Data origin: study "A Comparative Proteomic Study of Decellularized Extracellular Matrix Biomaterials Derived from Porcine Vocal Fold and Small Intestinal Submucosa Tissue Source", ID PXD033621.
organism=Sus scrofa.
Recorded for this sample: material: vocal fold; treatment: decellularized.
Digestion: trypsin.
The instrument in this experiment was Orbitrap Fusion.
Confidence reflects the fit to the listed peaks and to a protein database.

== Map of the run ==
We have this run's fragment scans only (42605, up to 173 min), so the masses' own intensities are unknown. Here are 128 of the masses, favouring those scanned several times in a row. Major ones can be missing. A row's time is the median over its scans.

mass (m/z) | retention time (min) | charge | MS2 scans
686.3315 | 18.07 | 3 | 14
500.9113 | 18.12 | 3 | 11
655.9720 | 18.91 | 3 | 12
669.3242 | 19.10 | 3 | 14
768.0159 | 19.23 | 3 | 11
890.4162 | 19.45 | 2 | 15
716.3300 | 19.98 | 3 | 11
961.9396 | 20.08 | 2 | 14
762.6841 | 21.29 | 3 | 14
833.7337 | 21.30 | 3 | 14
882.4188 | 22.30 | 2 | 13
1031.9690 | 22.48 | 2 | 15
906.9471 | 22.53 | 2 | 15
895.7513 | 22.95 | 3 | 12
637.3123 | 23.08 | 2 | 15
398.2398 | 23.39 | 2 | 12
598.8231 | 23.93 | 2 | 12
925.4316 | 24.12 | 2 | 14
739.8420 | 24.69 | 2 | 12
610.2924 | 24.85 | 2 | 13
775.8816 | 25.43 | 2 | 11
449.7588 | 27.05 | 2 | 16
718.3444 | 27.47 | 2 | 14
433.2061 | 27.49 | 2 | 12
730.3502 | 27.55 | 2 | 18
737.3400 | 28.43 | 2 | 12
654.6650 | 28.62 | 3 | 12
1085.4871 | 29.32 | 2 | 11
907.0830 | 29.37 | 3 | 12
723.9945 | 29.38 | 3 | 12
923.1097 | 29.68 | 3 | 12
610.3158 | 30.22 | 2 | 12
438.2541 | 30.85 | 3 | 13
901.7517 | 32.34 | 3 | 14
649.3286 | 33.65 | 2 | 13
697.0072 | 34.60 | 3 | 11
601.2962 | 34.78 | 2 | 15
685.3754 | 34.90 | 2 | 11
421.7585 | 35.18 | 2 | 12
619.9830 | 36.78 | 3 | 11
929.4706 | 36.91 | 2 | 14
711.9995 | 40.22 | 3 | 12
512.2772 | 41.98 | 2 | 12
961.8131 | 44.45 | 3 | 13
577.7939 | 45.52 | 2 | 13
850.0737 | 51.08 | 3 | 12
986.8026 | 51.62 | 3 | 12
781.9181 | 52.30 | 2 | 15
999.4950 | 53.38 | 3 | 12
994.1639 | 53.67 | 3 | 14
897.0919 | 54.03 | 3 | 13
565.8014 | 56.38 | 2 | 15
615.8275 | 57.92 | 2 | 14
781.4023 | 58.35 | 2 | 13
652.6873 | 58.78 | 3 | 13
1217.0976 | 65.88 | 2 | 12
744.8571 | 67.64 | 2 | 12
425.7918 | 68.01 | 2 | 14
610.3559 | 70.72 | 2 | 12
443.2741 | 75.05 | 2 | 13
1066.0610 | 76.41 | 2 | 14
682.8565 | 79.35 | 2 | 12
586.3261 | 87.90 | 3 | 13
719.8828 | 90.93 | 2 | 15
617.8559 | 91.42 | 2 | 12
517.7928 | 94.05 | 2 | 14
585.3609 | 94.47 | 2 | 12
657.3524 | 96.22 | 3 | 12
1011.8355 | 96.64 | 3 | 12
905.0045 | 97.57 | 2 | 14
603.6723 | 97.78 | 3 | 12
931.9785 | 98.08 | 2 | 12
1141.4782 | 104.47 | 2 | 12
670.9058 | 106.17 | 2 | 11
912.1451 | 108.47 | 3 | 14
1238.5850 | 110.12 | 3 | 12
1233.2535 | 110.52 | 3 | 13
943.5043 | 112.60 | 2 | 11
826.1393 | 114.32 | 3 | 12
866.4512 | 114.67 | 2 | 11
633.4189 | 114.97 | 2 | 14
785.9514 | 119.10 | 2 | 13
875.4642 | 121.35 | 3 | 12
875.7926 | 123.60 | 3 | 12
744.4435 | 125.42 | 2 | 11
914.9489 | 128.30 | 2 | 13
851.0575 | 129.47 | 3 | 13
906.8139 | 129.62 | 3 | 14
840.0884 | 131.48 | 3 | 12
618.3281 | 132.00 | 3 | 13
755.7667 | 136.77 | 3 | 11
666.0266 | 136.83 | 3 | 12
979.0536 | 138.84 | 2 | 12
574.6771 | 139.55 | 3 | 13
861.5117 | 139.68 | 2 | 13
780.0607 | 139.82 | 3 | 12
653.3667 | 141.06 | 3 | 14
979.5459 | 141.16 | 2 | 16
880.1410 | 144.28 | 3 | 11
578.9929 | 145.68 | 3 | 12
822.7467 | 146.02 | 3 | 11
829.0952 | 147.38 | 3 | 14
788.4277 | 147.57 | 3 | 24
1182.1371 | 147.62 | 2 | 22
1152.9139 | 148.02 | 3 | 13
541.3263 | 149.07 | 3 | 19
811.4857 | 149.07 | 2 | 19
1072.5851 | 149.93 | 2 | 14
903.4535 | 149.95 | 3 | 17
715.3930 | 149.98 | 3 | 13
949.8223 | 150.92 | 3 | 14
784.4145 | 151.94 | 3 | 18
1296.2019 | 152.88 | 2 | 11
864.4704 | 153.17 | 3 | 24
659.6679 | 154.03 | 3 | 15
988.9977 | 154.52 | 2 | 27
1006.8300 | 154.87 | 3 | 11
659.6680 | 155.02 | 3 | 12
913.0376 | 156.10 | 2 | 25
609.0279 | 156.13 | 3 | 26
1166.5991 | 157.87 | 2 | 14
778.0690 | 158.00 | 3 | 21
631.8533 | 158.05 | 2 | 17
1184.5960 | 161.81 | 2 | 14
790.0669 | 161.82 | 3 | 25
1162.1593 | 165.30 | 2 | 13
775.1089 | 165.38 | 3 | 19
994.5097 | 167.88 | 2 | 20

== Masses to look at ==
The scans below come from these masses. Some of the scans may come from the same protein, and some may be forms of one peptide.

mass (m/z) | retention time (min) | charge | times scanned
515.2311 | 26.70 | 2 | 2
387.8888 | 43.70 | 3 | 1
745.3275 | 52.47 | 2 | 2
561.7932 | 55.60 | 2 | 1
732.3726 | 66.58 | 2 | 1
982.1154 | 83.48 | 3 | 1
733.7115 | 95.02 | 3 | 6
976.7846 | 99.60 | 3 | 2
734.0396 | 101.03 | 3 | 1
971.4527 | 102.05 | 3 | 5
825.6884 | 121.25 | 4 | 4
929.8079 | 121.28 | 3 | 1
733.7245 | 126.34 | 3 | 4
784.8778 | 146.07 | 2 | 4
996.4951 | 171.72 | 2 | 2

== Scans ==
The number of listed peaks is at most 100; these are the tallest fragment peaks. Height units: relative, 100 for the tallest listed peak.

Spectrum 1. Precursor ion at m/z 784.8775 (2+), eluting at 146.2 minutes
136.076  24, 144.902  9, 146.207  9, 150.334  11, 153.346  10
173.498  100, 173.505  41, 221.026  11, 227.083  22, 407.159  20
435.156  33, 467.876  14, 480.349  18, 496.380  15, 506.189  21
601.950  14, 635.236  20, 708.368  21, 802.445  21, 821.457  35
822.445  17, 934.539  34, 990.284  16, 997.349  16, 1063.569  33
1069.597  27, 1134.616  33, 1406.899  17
Identified fragments:
  708.37 y6
  821.46 y7
  934.54 y8
  1063.57 y9
  1134.62 y10
  435.16 b3
  506.19 b4
  635.24 b5
  407.16 a3
  136.08 immonium Y
Best match: [Formyl]-ENYAELLDDAFLK
Match confidence: 40%
Could also be: another sequence or form, 60%

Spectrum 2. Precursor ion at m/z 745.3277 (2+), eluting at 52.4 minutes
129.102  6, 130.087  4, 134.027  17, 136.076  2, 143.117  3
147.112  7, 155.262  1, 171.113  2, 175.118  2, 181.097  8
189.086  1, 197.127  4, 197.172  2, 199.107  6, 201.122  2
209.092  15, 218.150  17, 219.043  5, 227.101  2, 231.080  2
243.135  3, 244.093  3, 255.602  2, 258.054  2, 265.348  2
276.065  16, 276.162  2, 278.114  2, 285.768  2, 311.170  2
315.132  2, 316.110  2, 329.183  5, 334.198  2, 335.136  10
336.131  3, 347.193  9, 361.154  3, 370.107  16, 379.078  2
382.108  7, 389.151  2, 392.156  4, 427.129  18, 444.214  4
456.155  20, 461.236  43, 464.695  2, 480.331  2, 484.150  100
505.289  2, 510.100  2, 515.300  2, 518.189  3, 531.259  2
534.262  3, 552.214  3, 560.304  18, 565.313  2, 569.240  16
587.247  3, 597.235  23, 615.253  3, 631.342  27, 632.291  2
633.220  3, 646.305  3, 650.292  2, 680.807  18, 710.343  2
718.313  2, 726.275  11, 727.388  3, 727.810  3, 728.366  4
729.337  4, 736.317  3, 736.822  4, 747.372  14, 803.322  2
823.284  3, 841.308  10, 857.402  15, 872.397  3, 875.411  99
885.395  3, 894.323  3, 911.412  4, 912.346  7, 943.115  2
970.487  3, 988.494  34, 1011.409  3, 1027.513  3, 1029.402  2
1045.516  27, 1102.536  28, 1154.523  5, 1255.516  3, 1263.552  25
Identified fragments:
  147.11 y1
  218.15 y2
  347.19 y3
  461.24 y4
  560.30 y5
  631.34 y6
  875.41 y8
  988.49 y9
  1045.52 y10
  1102.54 y11
  1263.55 y12
  680.81 y13++
  227.10 b2
  129.10 y1-H2O
  130.09 y1-NH3
  201.12 y2-NH3
  329.18 y3-H2O
  444.21 y4-NH3
  728.37 y7-H2O
  729.34 y7-NH3
  857.40 y8-H2O
  970.49 y9-H2O
  1027.51 y10-H2O
  209.09 b2-H2O
  370.11 b3-H2O
  427.13 b4-H2O
  484.15 b5-H2O
  597.24 b6-H2O
  726.28 b7-H2O
  841.31 b8-H2O
  912.35 b9-H2O
  1011.41 b10-H2O
  199.11 a2
  736.32 parent-H2O++
  736.82 parent-NH3++
  143.12 internal GL-CO
  171.11 internal GL
  219.04 internal C[Carboxymethyl]G
  243.14 internal LE
  244.09 internal NE
  276.07 internal C[Carboxymethyl]GG
  315.13 internal NEA
  389.15 internal C[Carboxymethyl]GGL
Best match: EPC[Carboxymethyl]GGLEDAVNEAK
Match confidence: 99%

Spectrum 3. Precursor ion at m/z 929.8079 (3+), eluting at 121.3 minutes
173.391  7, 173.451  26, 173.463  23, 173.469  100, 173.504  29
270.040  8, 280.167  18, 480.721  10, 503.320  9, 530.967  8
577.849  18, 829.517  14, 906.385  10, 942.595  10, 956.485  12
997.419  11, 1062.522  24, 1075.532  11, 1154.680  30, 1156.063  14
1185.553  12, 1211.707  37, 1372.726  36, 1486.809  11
Identified fragments:
  503.32 y5
  829.52 y8
  942.60 y9
  1154.68 y11
  577.85 y11++
  1211.71 y12
  1372.73 y13
  906.39 b8
  1185.55 b11-H2O
Best match: SDTQ[Deamidated]RDTTPLSVLC[Carboxymethyl]GPDIQVVSVGIK
Match confidence: 90%

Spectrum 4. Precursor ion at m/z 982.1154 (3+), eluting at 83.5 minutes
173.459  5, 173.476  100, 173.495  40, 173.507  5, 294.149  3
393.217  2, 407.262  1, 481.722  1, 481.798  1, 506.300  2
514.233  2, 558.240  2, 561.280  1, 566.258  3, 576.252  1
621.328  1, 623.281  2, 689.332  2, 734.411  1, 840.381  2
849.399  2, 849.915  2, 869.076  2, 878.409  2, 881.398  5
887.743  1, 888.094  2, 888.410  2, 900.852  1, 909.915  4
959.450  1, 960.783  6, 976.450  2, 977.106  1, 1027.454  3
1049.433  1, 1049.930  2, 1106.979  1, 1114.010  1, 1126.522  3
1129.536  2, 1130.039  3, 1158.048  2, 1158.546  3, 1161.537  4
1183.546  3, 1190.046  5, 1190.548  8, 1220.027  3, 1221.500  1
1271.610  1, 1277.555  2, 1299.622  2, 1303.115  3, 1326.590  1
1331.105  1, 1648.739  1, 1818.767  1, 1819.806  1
Identified fragments:
  294.15 y2
  393.22 y3
  506.30 y4
  621.33 y5
  734.41 y6
  1648.74 y14
  881.40 y15++
  909.92 y16++
  959.45 y17++
  1161.54 y21++
  1190.05 y22++
  1331.11 y25++
  887.74 y25+++
  566.26 b6
  623.28 b7
  1027.45 b11
  514.23 b11++
  1126.52 b12
  1183.55 b13
  1049.43 b21++
  1220.03 b24++
  849.40 y15-CH4SO++
  1129.54 y21-CH4SO++
  1158.05 y22-CH4SO++
  960.78 parent-CH4SO+++
  976.45 parent-NH3+++
  561.28 internal PP[Oxidation]GHVG
  1049.93 b21++ iso1
  1130.04 y21-CH4SO++ iso1
  1158.55 y22-CH4SO++ iso1
  1190.55 y22++ iso1
Best match: GPEGPQGPP[Oxidation]GHVGP[Oxidation]P[Oxidation]GPDEC[Carboxymethyl]EILDIVM[Oxidation]K
Match confidence: 30%
Could also be: another sequence or form, 70%

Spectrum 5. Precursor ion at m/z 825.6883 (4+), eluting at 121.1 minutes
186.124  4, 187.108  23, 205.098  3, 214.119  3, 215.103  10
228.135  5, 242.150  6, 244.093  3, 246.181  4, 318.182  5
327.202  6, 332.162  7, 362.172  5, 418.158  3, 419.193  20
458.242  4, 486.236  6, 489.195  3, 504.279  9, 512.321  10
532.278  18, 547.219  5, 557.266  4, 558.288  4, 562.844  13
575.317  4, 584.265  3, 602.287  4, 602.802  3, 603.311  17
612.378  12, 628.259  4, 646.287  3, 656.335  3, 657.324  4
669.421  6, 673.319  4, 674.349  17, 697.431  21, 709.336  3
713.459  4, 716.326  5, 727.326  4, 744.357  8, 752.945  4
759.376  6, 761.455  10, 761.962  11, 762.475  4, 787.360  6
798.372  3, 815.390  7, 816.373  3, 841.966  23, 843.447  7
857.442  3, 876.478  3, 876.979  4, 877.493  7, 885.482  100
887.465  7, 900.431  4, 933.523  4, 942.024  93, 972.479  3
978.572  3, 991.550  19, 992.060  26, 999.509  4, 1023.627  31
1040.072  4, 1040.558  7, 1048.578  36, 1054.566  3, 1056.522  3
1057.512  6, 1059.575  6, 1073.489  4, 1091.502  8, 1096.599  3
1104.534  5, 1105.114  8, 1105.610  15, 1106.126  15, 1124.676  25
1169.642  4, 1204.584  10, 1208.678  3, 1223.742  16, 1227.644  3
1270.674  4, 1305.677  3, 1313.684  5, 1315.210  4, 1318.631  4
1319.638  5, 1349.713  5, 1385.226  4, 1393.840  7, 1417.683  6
Identified fragments:
  246.18 y2
  713.46 y7
  1023.63 y10
  512.32 y10++
  1124.68 y11
  562.84 y11++
  1223.74 y12
  612.38 y12++
  1393.84 y14
  697.43 y14++
  761.46 y15++
  841.97 y16++
  885.48 y17++
  942.02 y18++
  991.55 y19++
  1048.58 y20++
  1105.11 y21++
  1313.68 y25++
  215.10 b2
  362.17 b3
  419.19 b4
  532.28 b5
  603.31 b6
  674.35 b7
  1091.50 b11
  1204.58 b12
  1318.63 b13
  1417.68 b14
  752.95 y15-NH3++
  876.48 y17-H2O++
  876.98 y17-NH3++
  933.52 y18-NH3++
  1040.07 y20-NH3++
  1096.60 y21-NH3++
  656.34 b7-H2O
  1073.49 b11-H2O
  187.11 a2
  504.28 a5
  575.32 a6
  186.12 internal NV-CO
  205.10 internal FG
  214.12 internal NV
  228.14 internal LN
  242.15 internal QL
  244.09 internal DQ
  318.18 internal FGL
  327.20 internal LNV
  418.16 internal SSDQ
  761.96 y15++ iso1
  992.06 y19++ iso1
  1105.61 y21++ iso1
  1319.64 b13 iso1
Best match: DVFGLAASSDQLNVISC[Carboxymethyl]QGLVTPGRPGISLVK
Match confidence: 99%

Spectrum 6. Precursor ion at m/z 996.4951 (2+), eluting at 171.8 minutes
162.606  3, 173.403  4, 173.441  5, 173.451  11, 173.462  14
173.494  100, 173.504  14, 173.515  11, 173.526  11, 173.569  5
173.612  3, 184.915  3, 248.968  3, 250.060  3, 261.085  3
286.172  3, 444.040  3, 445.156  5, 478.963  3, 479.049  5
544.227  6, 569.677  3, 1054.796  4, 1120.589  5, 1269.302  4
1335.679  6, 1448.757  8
Identified fragments:
  1120.59 y10
  1335.68 y12
  1448.76 y13
  445.16 b4
  544.23 b5
Best match: DAEEVISQTIDTIADMIK
Match confidence: 60%
Could also be: another sequence or form, 40%

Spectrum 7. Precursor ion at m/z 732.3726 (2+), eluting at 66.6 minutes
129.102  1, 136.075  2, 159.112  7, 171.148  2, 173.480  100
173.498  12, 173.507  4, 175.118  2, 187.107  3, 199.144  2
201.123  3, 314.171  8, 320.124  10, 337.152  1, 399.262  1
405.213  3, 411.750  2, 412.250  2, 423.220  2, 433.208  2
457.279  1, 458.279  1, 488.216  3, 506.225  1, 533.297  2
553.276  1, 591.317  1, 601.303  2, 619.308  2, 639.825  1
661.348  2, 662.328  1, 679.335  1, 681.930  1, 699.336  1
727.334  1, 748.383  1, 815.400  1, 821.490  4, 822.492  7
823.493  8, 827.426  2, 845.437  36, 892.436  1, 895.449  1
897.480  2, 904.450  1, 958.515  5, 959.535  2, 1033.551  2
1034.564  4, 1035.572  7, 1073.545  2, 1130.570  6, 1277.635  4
Identified fragments:
  533.30 y5
  661.35 y7
  748.38 y8
  845.44 y9
  423.22 y9++
  958.52 y10
  1073.55 y11
  1130.57 y12
  1277.64 y13
  187.11 b2
  506.23 b5
  619.31 b6
  129.10 y1-H2O
  827.43 y9-H2O
  488.22 b5-H2O
  601.30 b6-H2O
  159.11 a2
  591.32 a6
  320.12 internal FGD
  433.21 internal FGDL
Best match: SVFGDLPSGAGTVEK
Match confidence: 99%

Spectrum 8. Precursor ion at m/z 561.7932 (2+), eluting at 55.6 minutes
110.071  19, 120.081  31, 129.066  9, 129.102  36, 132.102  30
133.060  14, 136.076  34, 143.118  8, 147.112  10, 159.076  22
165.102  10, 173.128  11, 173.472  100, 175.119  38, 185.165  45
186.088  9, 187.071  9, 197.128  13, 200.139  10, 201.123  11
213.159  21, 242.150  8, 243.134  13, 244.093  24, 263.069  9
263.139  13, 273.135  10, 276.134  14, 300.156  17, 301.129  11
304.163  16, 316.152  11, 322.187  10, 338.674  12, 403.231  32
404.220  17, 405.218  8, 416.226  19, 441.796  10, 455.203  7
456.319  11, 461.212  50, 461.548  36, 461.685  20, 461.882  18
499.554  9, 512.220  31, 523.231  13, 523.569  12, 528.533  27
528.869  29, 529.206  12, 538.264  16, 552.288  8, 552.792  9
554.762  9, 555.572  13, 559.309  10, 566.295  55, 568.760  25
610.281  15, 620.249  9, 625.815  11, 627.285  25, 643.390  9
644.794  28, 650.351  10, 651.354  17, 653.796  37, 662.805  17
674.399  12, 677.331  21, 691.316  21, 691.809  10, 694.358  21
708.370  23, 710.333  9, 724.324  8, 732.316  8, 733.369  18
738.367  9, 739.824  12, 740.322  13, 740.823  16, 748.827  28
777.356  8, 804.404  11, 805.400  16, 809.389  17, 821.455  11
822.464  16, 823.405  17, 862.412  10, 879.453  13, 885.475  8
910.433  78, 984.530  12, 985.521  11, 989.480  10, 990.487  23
Identified fragments:
  175.12 y1
  538.26 y4
  651.35 y5
  708.37 y6
  823.41 y7
  910.43 y8
  213.16 b2
  805.40 y7-H2O
  185.17 a2
  552.79 parent-H2O++
  120.08 immonium F
Best match: VLSN[Deamidated]GIEFSR
Match confidence: 98%

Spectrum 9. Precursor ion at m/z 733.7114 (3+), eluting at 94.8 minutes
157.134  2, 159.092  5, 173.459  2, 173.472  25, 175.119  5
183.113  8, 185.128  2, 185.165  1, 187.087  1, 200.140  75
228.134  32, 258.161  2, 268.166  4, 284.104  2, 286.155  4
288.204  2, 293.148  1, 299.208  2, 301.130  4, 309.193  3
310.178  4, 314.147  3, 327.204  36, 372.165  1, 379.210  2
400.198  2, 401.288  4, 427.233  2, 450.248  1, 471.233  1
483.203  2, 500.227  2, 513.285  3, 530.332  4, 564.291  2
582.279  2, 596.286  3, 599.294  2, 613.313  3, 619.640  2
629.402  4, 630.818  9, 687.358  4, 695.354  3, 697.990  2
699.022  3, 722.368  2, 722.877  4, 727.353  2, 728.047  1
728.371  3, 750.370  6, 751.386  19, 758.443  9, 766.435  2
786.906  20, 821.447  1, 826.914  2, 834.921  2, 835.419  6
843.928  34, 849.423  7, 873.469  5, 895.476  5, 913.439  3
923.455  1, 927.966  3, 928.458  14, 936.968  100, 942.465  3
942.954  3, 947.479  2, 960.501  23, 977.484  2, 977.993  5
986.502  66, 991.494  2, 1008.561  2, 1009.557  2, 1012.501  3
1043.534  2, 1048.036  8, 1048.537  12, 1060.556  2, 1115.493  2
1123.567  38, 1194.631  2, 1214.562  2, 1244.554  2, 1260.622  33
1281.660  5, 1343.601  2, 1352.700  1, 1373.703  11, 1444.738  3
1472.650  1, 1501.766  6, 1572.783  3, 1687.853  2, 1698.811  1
Identified fragments:
  175.12 y1
  288.20 y2
  401.29 y3
  530.33 y4
  629.40 y5
  758.44 y6
  873.47 y7
  960.50 y8
  1123.57 y9
  1260.62 y10
  630.82 y10++
  1373.70 y11
  687.36 y11++
  1444.74 y12
  722.88 y12++
  1501.77 y13
  751.39 y13++
  786.91 y14++
  843.93 y15++
  936.97 y16++
  986.50 y17++
  228.13 b2
  327.20 b3
  513.29 b4
  834.92 y15-H2O++
  927.97 y16-H2O++
  928.46 y16-NH3++
  977.99 y17-NH3++
  309.19 b3-H2O
  310.18 b3-NH3
  200.14 a2
  299.21 a3
  258.16 internal VW-CO
  286.16 internal VW
  301.13 internal WN
  314.15 internal NAGA
  372.17 internal WNA
  379.21 internal GALH
  400.20 internal VWN
  471.23 internal VWNA
  159.09 immonium W
Best match: NLVWNAGALHYSDEVEIIR
Match confidence: 99%
Likely co-fragmented peptide: LASADIETYLLEK/2 at m/z 733.39, with b2 185.13, y6 766.44, y7 895.48, y8 1008.56, y10 1194.63, y11 1281.66, y12 1352.70

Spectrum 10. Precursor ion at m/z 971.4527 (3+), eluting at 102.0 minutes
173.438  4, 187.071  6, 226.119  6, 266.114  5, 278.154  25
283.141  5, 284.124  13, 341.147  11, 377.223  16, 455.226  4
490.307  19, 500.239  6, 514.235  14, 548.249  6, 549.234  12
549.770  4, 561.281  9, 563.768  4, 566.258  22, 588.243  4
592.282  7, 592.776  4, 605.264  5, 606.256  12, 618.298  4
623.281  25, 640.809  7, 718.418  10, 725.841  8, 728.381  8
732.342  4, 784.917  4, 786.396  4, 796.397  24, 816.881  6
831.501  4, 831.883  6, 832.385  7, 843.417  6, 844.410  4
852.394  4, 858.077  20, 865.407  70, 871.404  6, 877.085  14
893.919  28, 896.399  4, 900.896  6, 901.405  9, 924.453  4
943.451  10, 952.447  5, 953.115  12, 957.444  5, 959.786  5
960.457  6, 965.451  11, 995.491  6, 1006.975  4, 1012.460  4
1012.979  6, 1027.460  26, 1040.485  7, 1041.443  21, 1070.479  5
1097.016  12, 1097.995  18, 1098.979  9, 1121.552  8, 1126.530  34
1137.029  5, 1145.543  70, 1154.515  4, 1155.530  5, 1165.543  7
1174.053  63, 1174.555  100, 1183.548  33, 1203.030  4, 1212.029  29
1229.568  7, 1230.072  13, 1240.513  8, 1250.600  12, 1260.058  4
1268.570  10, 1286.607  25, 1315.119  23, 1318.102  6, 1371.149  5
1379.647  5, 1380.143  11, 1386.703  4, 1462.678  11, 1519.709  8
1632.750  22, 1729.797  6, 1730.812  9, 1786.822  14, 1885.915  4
Identified fragments:
  278.15 y2
  377.22 y3
  490.31 y4
  718.42 y6
  831.50 y7
  1121.55 y9
  561.28 y9++
  1250.60 y10
  1462.68 y12
  1519.71 y13
  1632.75 y14
  816.88 y14++
  1729.80 y15
  865.41 y15++
  1786.82 y16
  893.92 y16++
  1885.92 y17
  943.45 y17++
  1040.49 y19++
  1097.02 y20++
  1145.54 y21++
  1174.05 y22++
  1286.61 y24++
  1315.12 y25++
  877.09 y25+++
  1379.65 y26++
  952.45 y27+++
  284.12 b3
  341.15 b4
  566.26 b6
  623.28 b7
  1027.46 b11
  514.24 b11++
  1126.53 b12
  563.77 b12++
  1183.55 b13
  592.28 b13++
  640.81 b14++
  725.84 b16++
  831.88 b18++
  896.40 b19++
  1154.52 b23++
  1212.03 b24++
  1268.57 b25++
  1318.10 b26++
  1137.03 y21-NH3++
  1229.57 y23-NH3++
  266.11 b3-H2O
  548.25 b6-H2O
  549.23 b6-NH3
  605.26 b7-H2O
  606.26 b7-NH3
  1165.54 b13-H2O
  1203.03 b24-H2O++
  1260.06 b25-NH3++
  965.45 parent-H2O+++
  187.07 internal EG
  226.12 internal PQ
  283.14 internal GPQ
  832.39 b18++ iso1
  1174.56 y22++ iso1
  1230.07 y23-NH3++ iso1
  1380.14 y26++ iso1
  1730.81 y15 iso1
Best match: GPEGPQGPP[Oxidation]GHVGPP[Oxidation]GPDEC[Carboxymethyl]EILDIVMK
Match confidence: 90%

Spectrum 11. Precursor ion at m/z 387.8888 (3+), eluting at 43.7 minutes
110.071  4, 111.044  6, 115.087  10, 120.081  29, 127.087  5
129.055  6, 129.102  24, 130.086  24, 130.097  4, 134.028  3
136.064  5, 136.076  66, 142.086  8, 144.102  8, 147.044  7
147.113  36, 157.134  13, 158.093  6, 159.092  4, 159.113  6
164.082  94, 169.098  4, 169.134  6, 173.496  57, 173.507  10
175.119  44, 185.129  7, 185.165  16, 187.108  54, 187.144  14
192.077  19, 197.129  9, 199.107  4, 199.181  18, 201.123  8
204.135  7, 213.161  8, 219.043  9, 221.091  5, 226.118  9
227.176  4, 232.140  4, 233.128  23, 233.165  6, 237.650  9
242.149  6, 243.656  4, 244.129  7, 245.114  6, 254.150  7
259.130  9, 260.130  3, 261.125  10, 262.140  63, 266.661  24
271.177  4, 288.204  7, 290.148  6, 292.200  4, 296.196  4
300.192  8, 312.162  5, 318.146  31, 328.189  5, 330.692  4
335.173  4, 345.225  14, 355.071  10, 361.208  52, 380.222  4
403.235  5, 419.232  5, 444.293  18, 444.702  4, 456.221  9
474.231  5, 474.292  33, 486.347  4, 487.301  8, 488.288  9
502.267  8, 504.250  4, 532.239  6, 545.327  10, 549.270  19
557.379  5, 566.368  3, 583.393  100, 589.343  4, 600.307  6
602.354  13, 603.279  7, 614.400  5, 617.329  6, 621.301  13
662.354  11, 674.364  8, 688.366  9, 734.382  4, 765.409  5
Identified fragments:
  147.11 y1
  262.14 y2
  361.21 y3
  474.29 y4
  237.65 y4++
  545.33 y5
  602.35 y6
  765.41 y7
  300.19 b2
  617.33 b5
  688.37 b6
  129.10 y1-H2O
  130.09 y1-NH3
  244.13 y2-H2O
  245.11 y2-NH3
  142.09 b2-NH3++
  380.22 b3-NH3
  600.31 b5-NH3
  242.15 internal GAL
  318.15 internal PYG
  328.19 internal LVD
  502.27 internal PYGAL
  136.08 immonium Y
Best match: LK[Carboxymethyl]PYGALVDK
Match confidence: 75%
Could also be: another sequence or form, 25%

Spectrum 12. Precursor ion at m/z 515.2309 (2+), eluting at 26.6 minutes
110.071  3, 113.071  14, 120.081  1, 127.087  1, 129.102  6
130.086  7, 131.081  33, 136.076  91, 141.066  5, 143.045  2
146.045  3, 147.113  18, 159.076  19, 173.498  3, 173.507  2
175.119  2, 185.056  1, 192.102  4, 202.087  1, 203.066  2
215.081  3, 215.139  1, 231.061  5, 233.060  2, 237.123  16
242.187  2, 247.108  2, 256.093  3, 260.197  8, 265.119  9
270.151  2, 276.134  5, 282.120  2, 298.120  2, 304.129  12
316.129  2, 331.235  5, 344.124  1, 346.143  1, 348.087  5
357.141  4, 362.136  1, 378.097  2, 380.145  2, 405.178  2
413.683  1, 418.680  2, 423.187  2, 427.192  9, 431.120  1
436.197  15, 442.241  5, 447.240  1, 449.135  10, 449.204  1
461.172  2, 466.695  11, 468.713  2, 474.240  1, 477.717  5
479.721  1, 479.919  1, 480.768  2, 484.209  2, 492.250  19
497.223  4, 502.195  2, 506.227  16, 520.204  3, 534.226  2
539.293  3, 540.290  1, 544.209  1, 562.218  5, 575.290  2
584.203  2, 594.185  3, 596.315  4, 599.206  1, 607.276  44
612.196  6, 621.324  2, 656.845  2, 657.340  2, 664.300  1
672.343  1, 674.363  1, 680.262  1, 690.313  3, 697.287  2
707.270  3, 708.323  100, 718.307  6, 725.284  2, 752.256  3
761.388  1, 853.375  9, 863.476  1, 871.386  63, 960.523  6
Identified fragments:
  147.11 y1
  260.20 y2
  331.24 y3
  492.25 y4
  607.28 y5
  708.32 y6
  871.39 y7
  436.20 y7++
  159.08 b2
  423.19 b4
  129.10 y1-H2O
  130.09 y1-NH3
  242.19 y2-H2O
  474.24 y4-H2O
  690.31 y6-H2O
  853.38 y7-H2O
  427.19 y7-H2O++
  477.72 y8-H2O++
  141.07 b2-H2O
  304.13 b3-H2O
  405.18 b4-H2O
  520.20 b5-H2O
  752.26 b7-H2O
  131.08 a2
  506.23 parent-H2O++
  233.06 internal C[Carboxymethyl]A
  237.12 internal TY-CO
  247.11 internal TY-H2O
  265.12 internal TY
  346.14 internal C[Carboxymethyl]AI
  348.09 internal DC[Carboxymethyl]A
  362.14 internal YTD-H2O
  378.10 internal TDC[Carboxymethyl]
  380.15 internal YTD
  449.14 internal TDC[Carboxymethyl]A
  461.17 internal DC[Carboxymethyl]AI
  136.08 immonium Y
Best match: GTYTDC[Carboxymethyl]AIK
Match confidence: 99%

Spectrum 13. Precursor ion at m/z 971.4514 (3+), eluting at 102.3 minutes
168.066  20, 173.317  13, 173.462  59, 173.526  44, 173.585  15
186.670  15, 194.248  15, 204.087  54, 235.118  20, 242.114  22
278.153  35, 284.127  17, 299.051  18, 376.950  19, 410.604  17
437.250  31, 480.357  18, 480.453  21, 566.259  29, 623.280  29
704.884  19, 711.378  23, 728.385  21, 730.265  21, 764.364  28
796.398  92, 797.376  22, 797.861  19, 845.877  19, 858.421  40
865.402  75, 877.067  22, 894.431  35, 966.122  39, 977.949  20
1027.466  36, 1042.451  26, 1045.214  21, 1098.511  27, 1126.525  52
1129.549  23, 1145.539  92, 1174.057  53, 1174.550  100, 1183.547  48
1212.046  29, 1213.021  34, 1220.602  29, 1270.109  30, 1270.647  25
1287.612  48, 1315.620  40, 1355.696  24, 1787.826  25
Identified fragments:
  278.15 y2
  865.40 y15++
  1145.54 y21++
  1174.06 y22++
  284.13 b3
  566.26 b6
  623.28 b7
  1027.47 b11
  1126.53 b12
  1183.55 b13
  1212.05 b24++
  1174.55 y22++ iso1
Best match: GPEGPQGPP[Oxidation]GHVGPP[Oxidation]GPDEC[Carboxymethyl]EILDIVMK
Match confidence: 30%
Could also be: another sequence or form, 70%

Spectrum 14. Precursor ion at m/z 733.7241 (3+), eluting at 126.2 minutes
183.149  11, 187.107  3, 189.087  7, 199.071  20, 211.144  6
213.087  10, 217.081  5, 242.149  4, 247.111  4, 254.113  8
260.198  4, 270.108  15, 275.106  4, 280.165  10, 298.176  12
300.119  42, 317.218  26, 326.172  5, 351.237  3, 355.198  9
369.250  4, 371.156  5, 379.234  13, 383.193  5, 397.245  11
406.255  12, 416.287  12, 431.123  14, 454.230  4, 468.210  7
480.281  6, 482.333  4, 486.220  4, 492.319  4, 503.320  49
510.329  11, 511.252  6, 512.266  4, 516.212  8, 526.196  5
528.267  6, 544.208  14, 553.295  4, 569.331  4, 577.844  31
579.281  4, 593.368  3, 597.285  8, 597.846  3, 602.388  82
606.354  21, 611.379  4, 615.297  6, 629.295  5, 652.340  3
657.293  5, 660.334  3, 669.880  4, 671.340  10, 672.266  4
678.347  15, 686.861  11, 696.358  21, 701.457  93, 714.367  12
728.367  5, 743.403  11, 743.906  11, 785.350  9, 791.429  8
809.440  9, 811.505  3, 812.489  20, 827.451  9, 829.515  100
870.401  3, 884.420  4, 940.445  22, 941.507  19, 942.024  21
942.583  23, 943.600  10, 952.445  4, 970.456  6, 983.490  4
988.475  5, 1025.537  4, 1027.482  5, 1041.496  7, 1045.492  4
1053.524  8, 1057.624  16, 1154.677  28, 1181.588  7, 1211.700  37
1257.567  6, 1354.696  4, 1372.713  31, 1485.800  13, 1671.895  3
Against scan 3, the neutral mass is about 588.25 Da lighter. The peaks in common include scan 3's y5, y8, y11, y11++, y12 and y13.
Identified fragments:
  260.20 y2
  317.22 y3
  416.29 y4
  503.32 y5
  602.39 y6
  701.46 y7
  829.52 y8
  1057.62 y10
  1154.68 y11
  577.84 y11++
  1211.70 y12
  606.35 y12++
  1372.71 y13
  686.86 y13++
  1485.80 y14
  743.40 y14++
  1671.90 y16
  217.08 b2
  528.27 b5
  615.30 b6
  714.37 b7
  827.45 b8
  988.48 b9
  1045.49 b10
  1257.57 b12
  811.51 y8-H2O
  812.49 y8-NH3
  406.26 y8-H2O++
  569.33 y11-NH3++
  597.85 y12-NH3++
  1354.70 y13-H2O
  678.35 y13-NH3++
  199.07 b2-H2O
  300.12 b3-H2O
  597.29 b6-H2O
  696.36 b7-H2O
  809.44 b8-H2O
  970.46 b9-H2O
  1027.48 b10-H2O
  189.09 a2
  183.15 internal PL-CO
  187.11 internal SV
  211.14 internal PL
  213.09 internal PD
  242.15 internal IQ
  247.11 internal LC[Carboxymethyl]-CO
  270.11 internal GPD
  275.11 internal LC[Carboxymethyl]
  280.17 internal PLS-H2O
  298.18 internal PLS
  326.17 internal PDI
  383.19 internal GPDI
  397.25 internal PLSV
  431.12 internal C[Carboxymethyl]GPD
  454.23 internal PDIQ
  510.33 internal PLSVL
  553.30 internal PDIQV
  671.34 internal PLSVLC[Carboxymethyl]
  743.91 y14++ iso1
Best match: DTTPLSVLC[Carboxymethyl]GPDIQVVSVGIK
Match confidence: 99%

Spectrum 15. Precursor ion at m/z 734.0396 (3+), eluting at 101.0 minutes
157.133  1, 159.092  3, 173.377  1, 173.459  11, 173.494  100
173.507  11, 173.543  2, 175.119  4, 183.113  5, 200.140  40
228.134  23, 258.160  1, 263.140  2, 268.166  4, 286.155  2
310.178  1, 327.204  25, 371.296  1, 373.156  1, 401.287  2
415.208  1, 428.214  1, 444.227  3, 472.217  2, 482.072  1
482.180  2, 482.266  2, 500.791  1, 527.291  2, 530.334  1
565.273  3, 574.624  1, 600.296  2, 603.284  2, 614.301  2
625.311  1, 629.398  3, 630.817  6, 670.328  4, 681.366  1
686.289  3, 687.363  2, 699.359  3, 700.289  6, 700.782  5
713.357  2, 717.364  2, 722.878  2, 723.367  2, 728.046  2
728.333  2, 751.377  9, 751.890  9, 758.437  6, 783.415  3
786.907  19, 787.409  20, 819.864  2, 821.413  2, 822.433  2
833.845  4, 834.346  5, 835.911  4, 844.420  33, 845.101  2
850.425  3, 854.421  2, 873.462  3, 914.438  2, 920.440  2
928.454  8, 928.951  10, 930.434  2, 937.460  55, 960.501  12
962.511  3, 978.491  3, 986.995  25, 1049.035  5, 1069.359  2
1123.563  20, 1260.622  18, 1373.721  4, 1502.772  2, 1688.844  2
Relative to scan 9, the neutral mass is about 0.98 Da heavier. The peaks in common include scan 9's y9, y10, y10++, y11, y11++, y12++, y13++ and y14++. Moved by the same mass, divided by the ion's charge: that scan's y15++ to 844.42, y16++ to 937.46, y17++ to 987.00.
Identified fragments:
  175.12 y1
  401.29 y3
  530.33 y4
  629.40 y5
  758.44 y6
  873.46 y7
  960.50 y8
  1123.56 y9
  1260.62 y10
  630.82 y10++
  1373.72 y11
  687.36 y11++
  722.88 y12++
  751.38 y13++
  786.91 y14++
  844.42 y15++
  937.46 y16++
  625.31 y16+++
  987.00 y17++
  228.13 b2
  327.20 b3
  699.36 b6
  835.91 b15++
  928.45 y16-H2O++
  928.95 y16-NH3++
  978.49 y17-NH3++
  310.18 b3-NH3
  200.14 a2
  728.05 parent-H2O+++
  258.16 internal VW-CO
  286.16 internal VW
  472.22 internal VWN[Deamidated]A
  159.09 immonium W
  787.41 y14++ iso1
Best match: NLVWN[Deamidated]AGALHYSDEVEIIR
Match confidence: 98%

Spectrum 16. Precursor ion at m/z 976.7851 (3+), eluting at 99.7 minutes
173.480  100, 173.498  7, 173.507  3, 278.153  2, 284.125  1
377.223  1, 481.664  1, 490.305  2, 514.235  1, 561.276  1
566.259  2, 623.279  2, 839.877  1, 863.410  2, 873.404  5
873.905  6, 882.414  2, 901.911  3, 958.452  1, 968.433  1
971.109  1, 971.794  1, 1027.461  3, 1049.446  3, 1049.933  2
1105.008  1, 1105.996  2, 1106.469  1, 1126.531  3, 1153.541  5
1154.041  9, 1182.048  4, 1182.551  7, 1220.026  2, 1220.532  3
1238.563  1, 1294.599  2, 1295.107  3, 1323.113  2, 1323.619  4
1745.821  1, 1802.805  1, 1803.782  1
Identified fragments:
  278.15 y2
  377.22 y3
  490.31 y4
  561.28 y9++
  1745.82 y15
  873.40 y15++
  1802.81 y16
  901.91 y16++
  1105.01 y20++
  1153.54 y21++
  1182.05 y22++
  1294.60 y24++
  1323.11 y25++
  882.41 y25+++
  284.13 b3
  566.26 b6
  623.28 b7
  1027.46 b11
  514.24 b11++
  1126.53 b12
  839.88 b18++
  1220.03 b24++
  971.11 parent-NH3+++
  873.91 y15++ iso1
  1154.04 y21++ iso1
  1182.55 y22++ iso1
  1220.53 b24++ iso1
  1295.11 y24++ iso1
  1323.62 y25++ iso1
Best match: GPEGPQGPP[Oxidation]GHVGP[Oxidation]P[Oxidation]GPDEC[Carboxymethyl]EILDIVMK
Match confidence: 35%
Could also be: GPEGPQGPP[Oxidation]GHVGPP[Oxidation]GP[Oxidation]DEC[Carboxymethyl]EILDIVMK, 35%; another sequence or form, 30%

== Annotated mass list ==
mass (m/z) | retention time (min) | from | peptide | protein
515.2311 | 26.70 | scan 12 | GTYTDC[Carboxymethyl]AIK | Collagen alpha-1(VI) chain (A0A480QX91)
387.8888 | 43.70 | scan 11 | LK[Carboxymethyl]PYGALVDK (uncertain) | Collagen alpha-1(VI) chain (A0A480QX91), if the peptide is right
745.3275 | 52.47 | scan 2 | EPC[Carboxymethyl]GGLEDAVNEAK | Collagen alpha-1(VI) chain (A0A480QX91)
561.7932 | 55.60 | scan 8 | VLSN[Deamidated]GIEFSR | GALM
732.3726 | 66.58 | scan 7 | SVFGDLPSGAGTVEK | GALM
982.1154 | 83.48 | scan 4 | GPEGPQGPP[Oxidation]GHVGP[Oxidation]P[Oxidation]GPDEC[Carboxymethyl]EILDIVM[Oxidation]K (only a guess) | Collagen alpha-1(VI) chain (A0A480QX91), if the peptide is right
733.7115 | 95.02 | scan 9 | NLVWNAGALHYSDEVEIIR | Collagen alpha-1(VI) chain (A0A480QX91)
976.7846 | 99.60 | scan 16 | GPEGPQGPP[Oxidation]GHVGP[Oxidation]P[Oxidation]GPDEC[Carboxymethyl]EILDIVMK (only a guess) | Collagen alpha-1(VI) chain (A0A480QX91), if the peptide is right
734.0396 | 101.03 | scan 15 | NLVWN[Deamidated]AGALHYSDEVEIIR | Collagen alpha-1(VI) chain (A0A480QX91)
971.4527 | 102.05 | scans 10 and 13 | GPEGPQGPP[Oxidation]GHVGPP[Oxidation]GPDEC[Carboxymethyl]EILDIVMK | Collagen alpha-1(VI) chain (A0A480QX91)
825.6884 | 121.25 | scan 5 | DVFGLAASSDQLNVISC[Carboxymethyl]QGLVTPGRPGISLVK | Collagen alpha-1(VI) chain (A0A480QX91)
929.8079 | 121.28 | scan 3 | SDTQ[Deamidated]RDTTPLSVLC[Carboxymethyl]GPDIQVVSVGIK | Collagen alpha-1(VI) chain (A0A480QX91)
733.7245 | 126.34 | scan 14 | DTTPLSVLC[Carboxymethyl]GPDIQVVSVGIK | Collagen alpha-1(VI) chain (A0A480QX91)
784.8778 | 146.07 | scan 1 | [Formyl]-ENYAELLDDAFLK (only a guess) | Collagen alpha-1(VI) chain (A0A480QX91), if the peptide is right
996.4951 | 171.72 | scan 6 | DAEEVISQTIDTIADMIK (uncertain) | a variant or close relative of Collagen alpha-1(VI) chain (A0A480QX91), if the peptide is right

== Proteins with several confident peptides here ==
- Scans 2, 3, 5, 9, 10, 12, 14 and 15: 7 peptides of Collagen alpha-1(VI) chain (A0A480QX91). These scans cover residues 83-101, 126-134, 167-180, 697-724 and 854-911 of its 1149 residues. Scans 1, 4, 6, 11, 13 and 16 may belong here too.
- Scans 7 and 8: 2 peptides of Galactose mutarotase (GALM, Q9GKX6). These scans cover residues 7-21 and 122-131 of its 342 residues.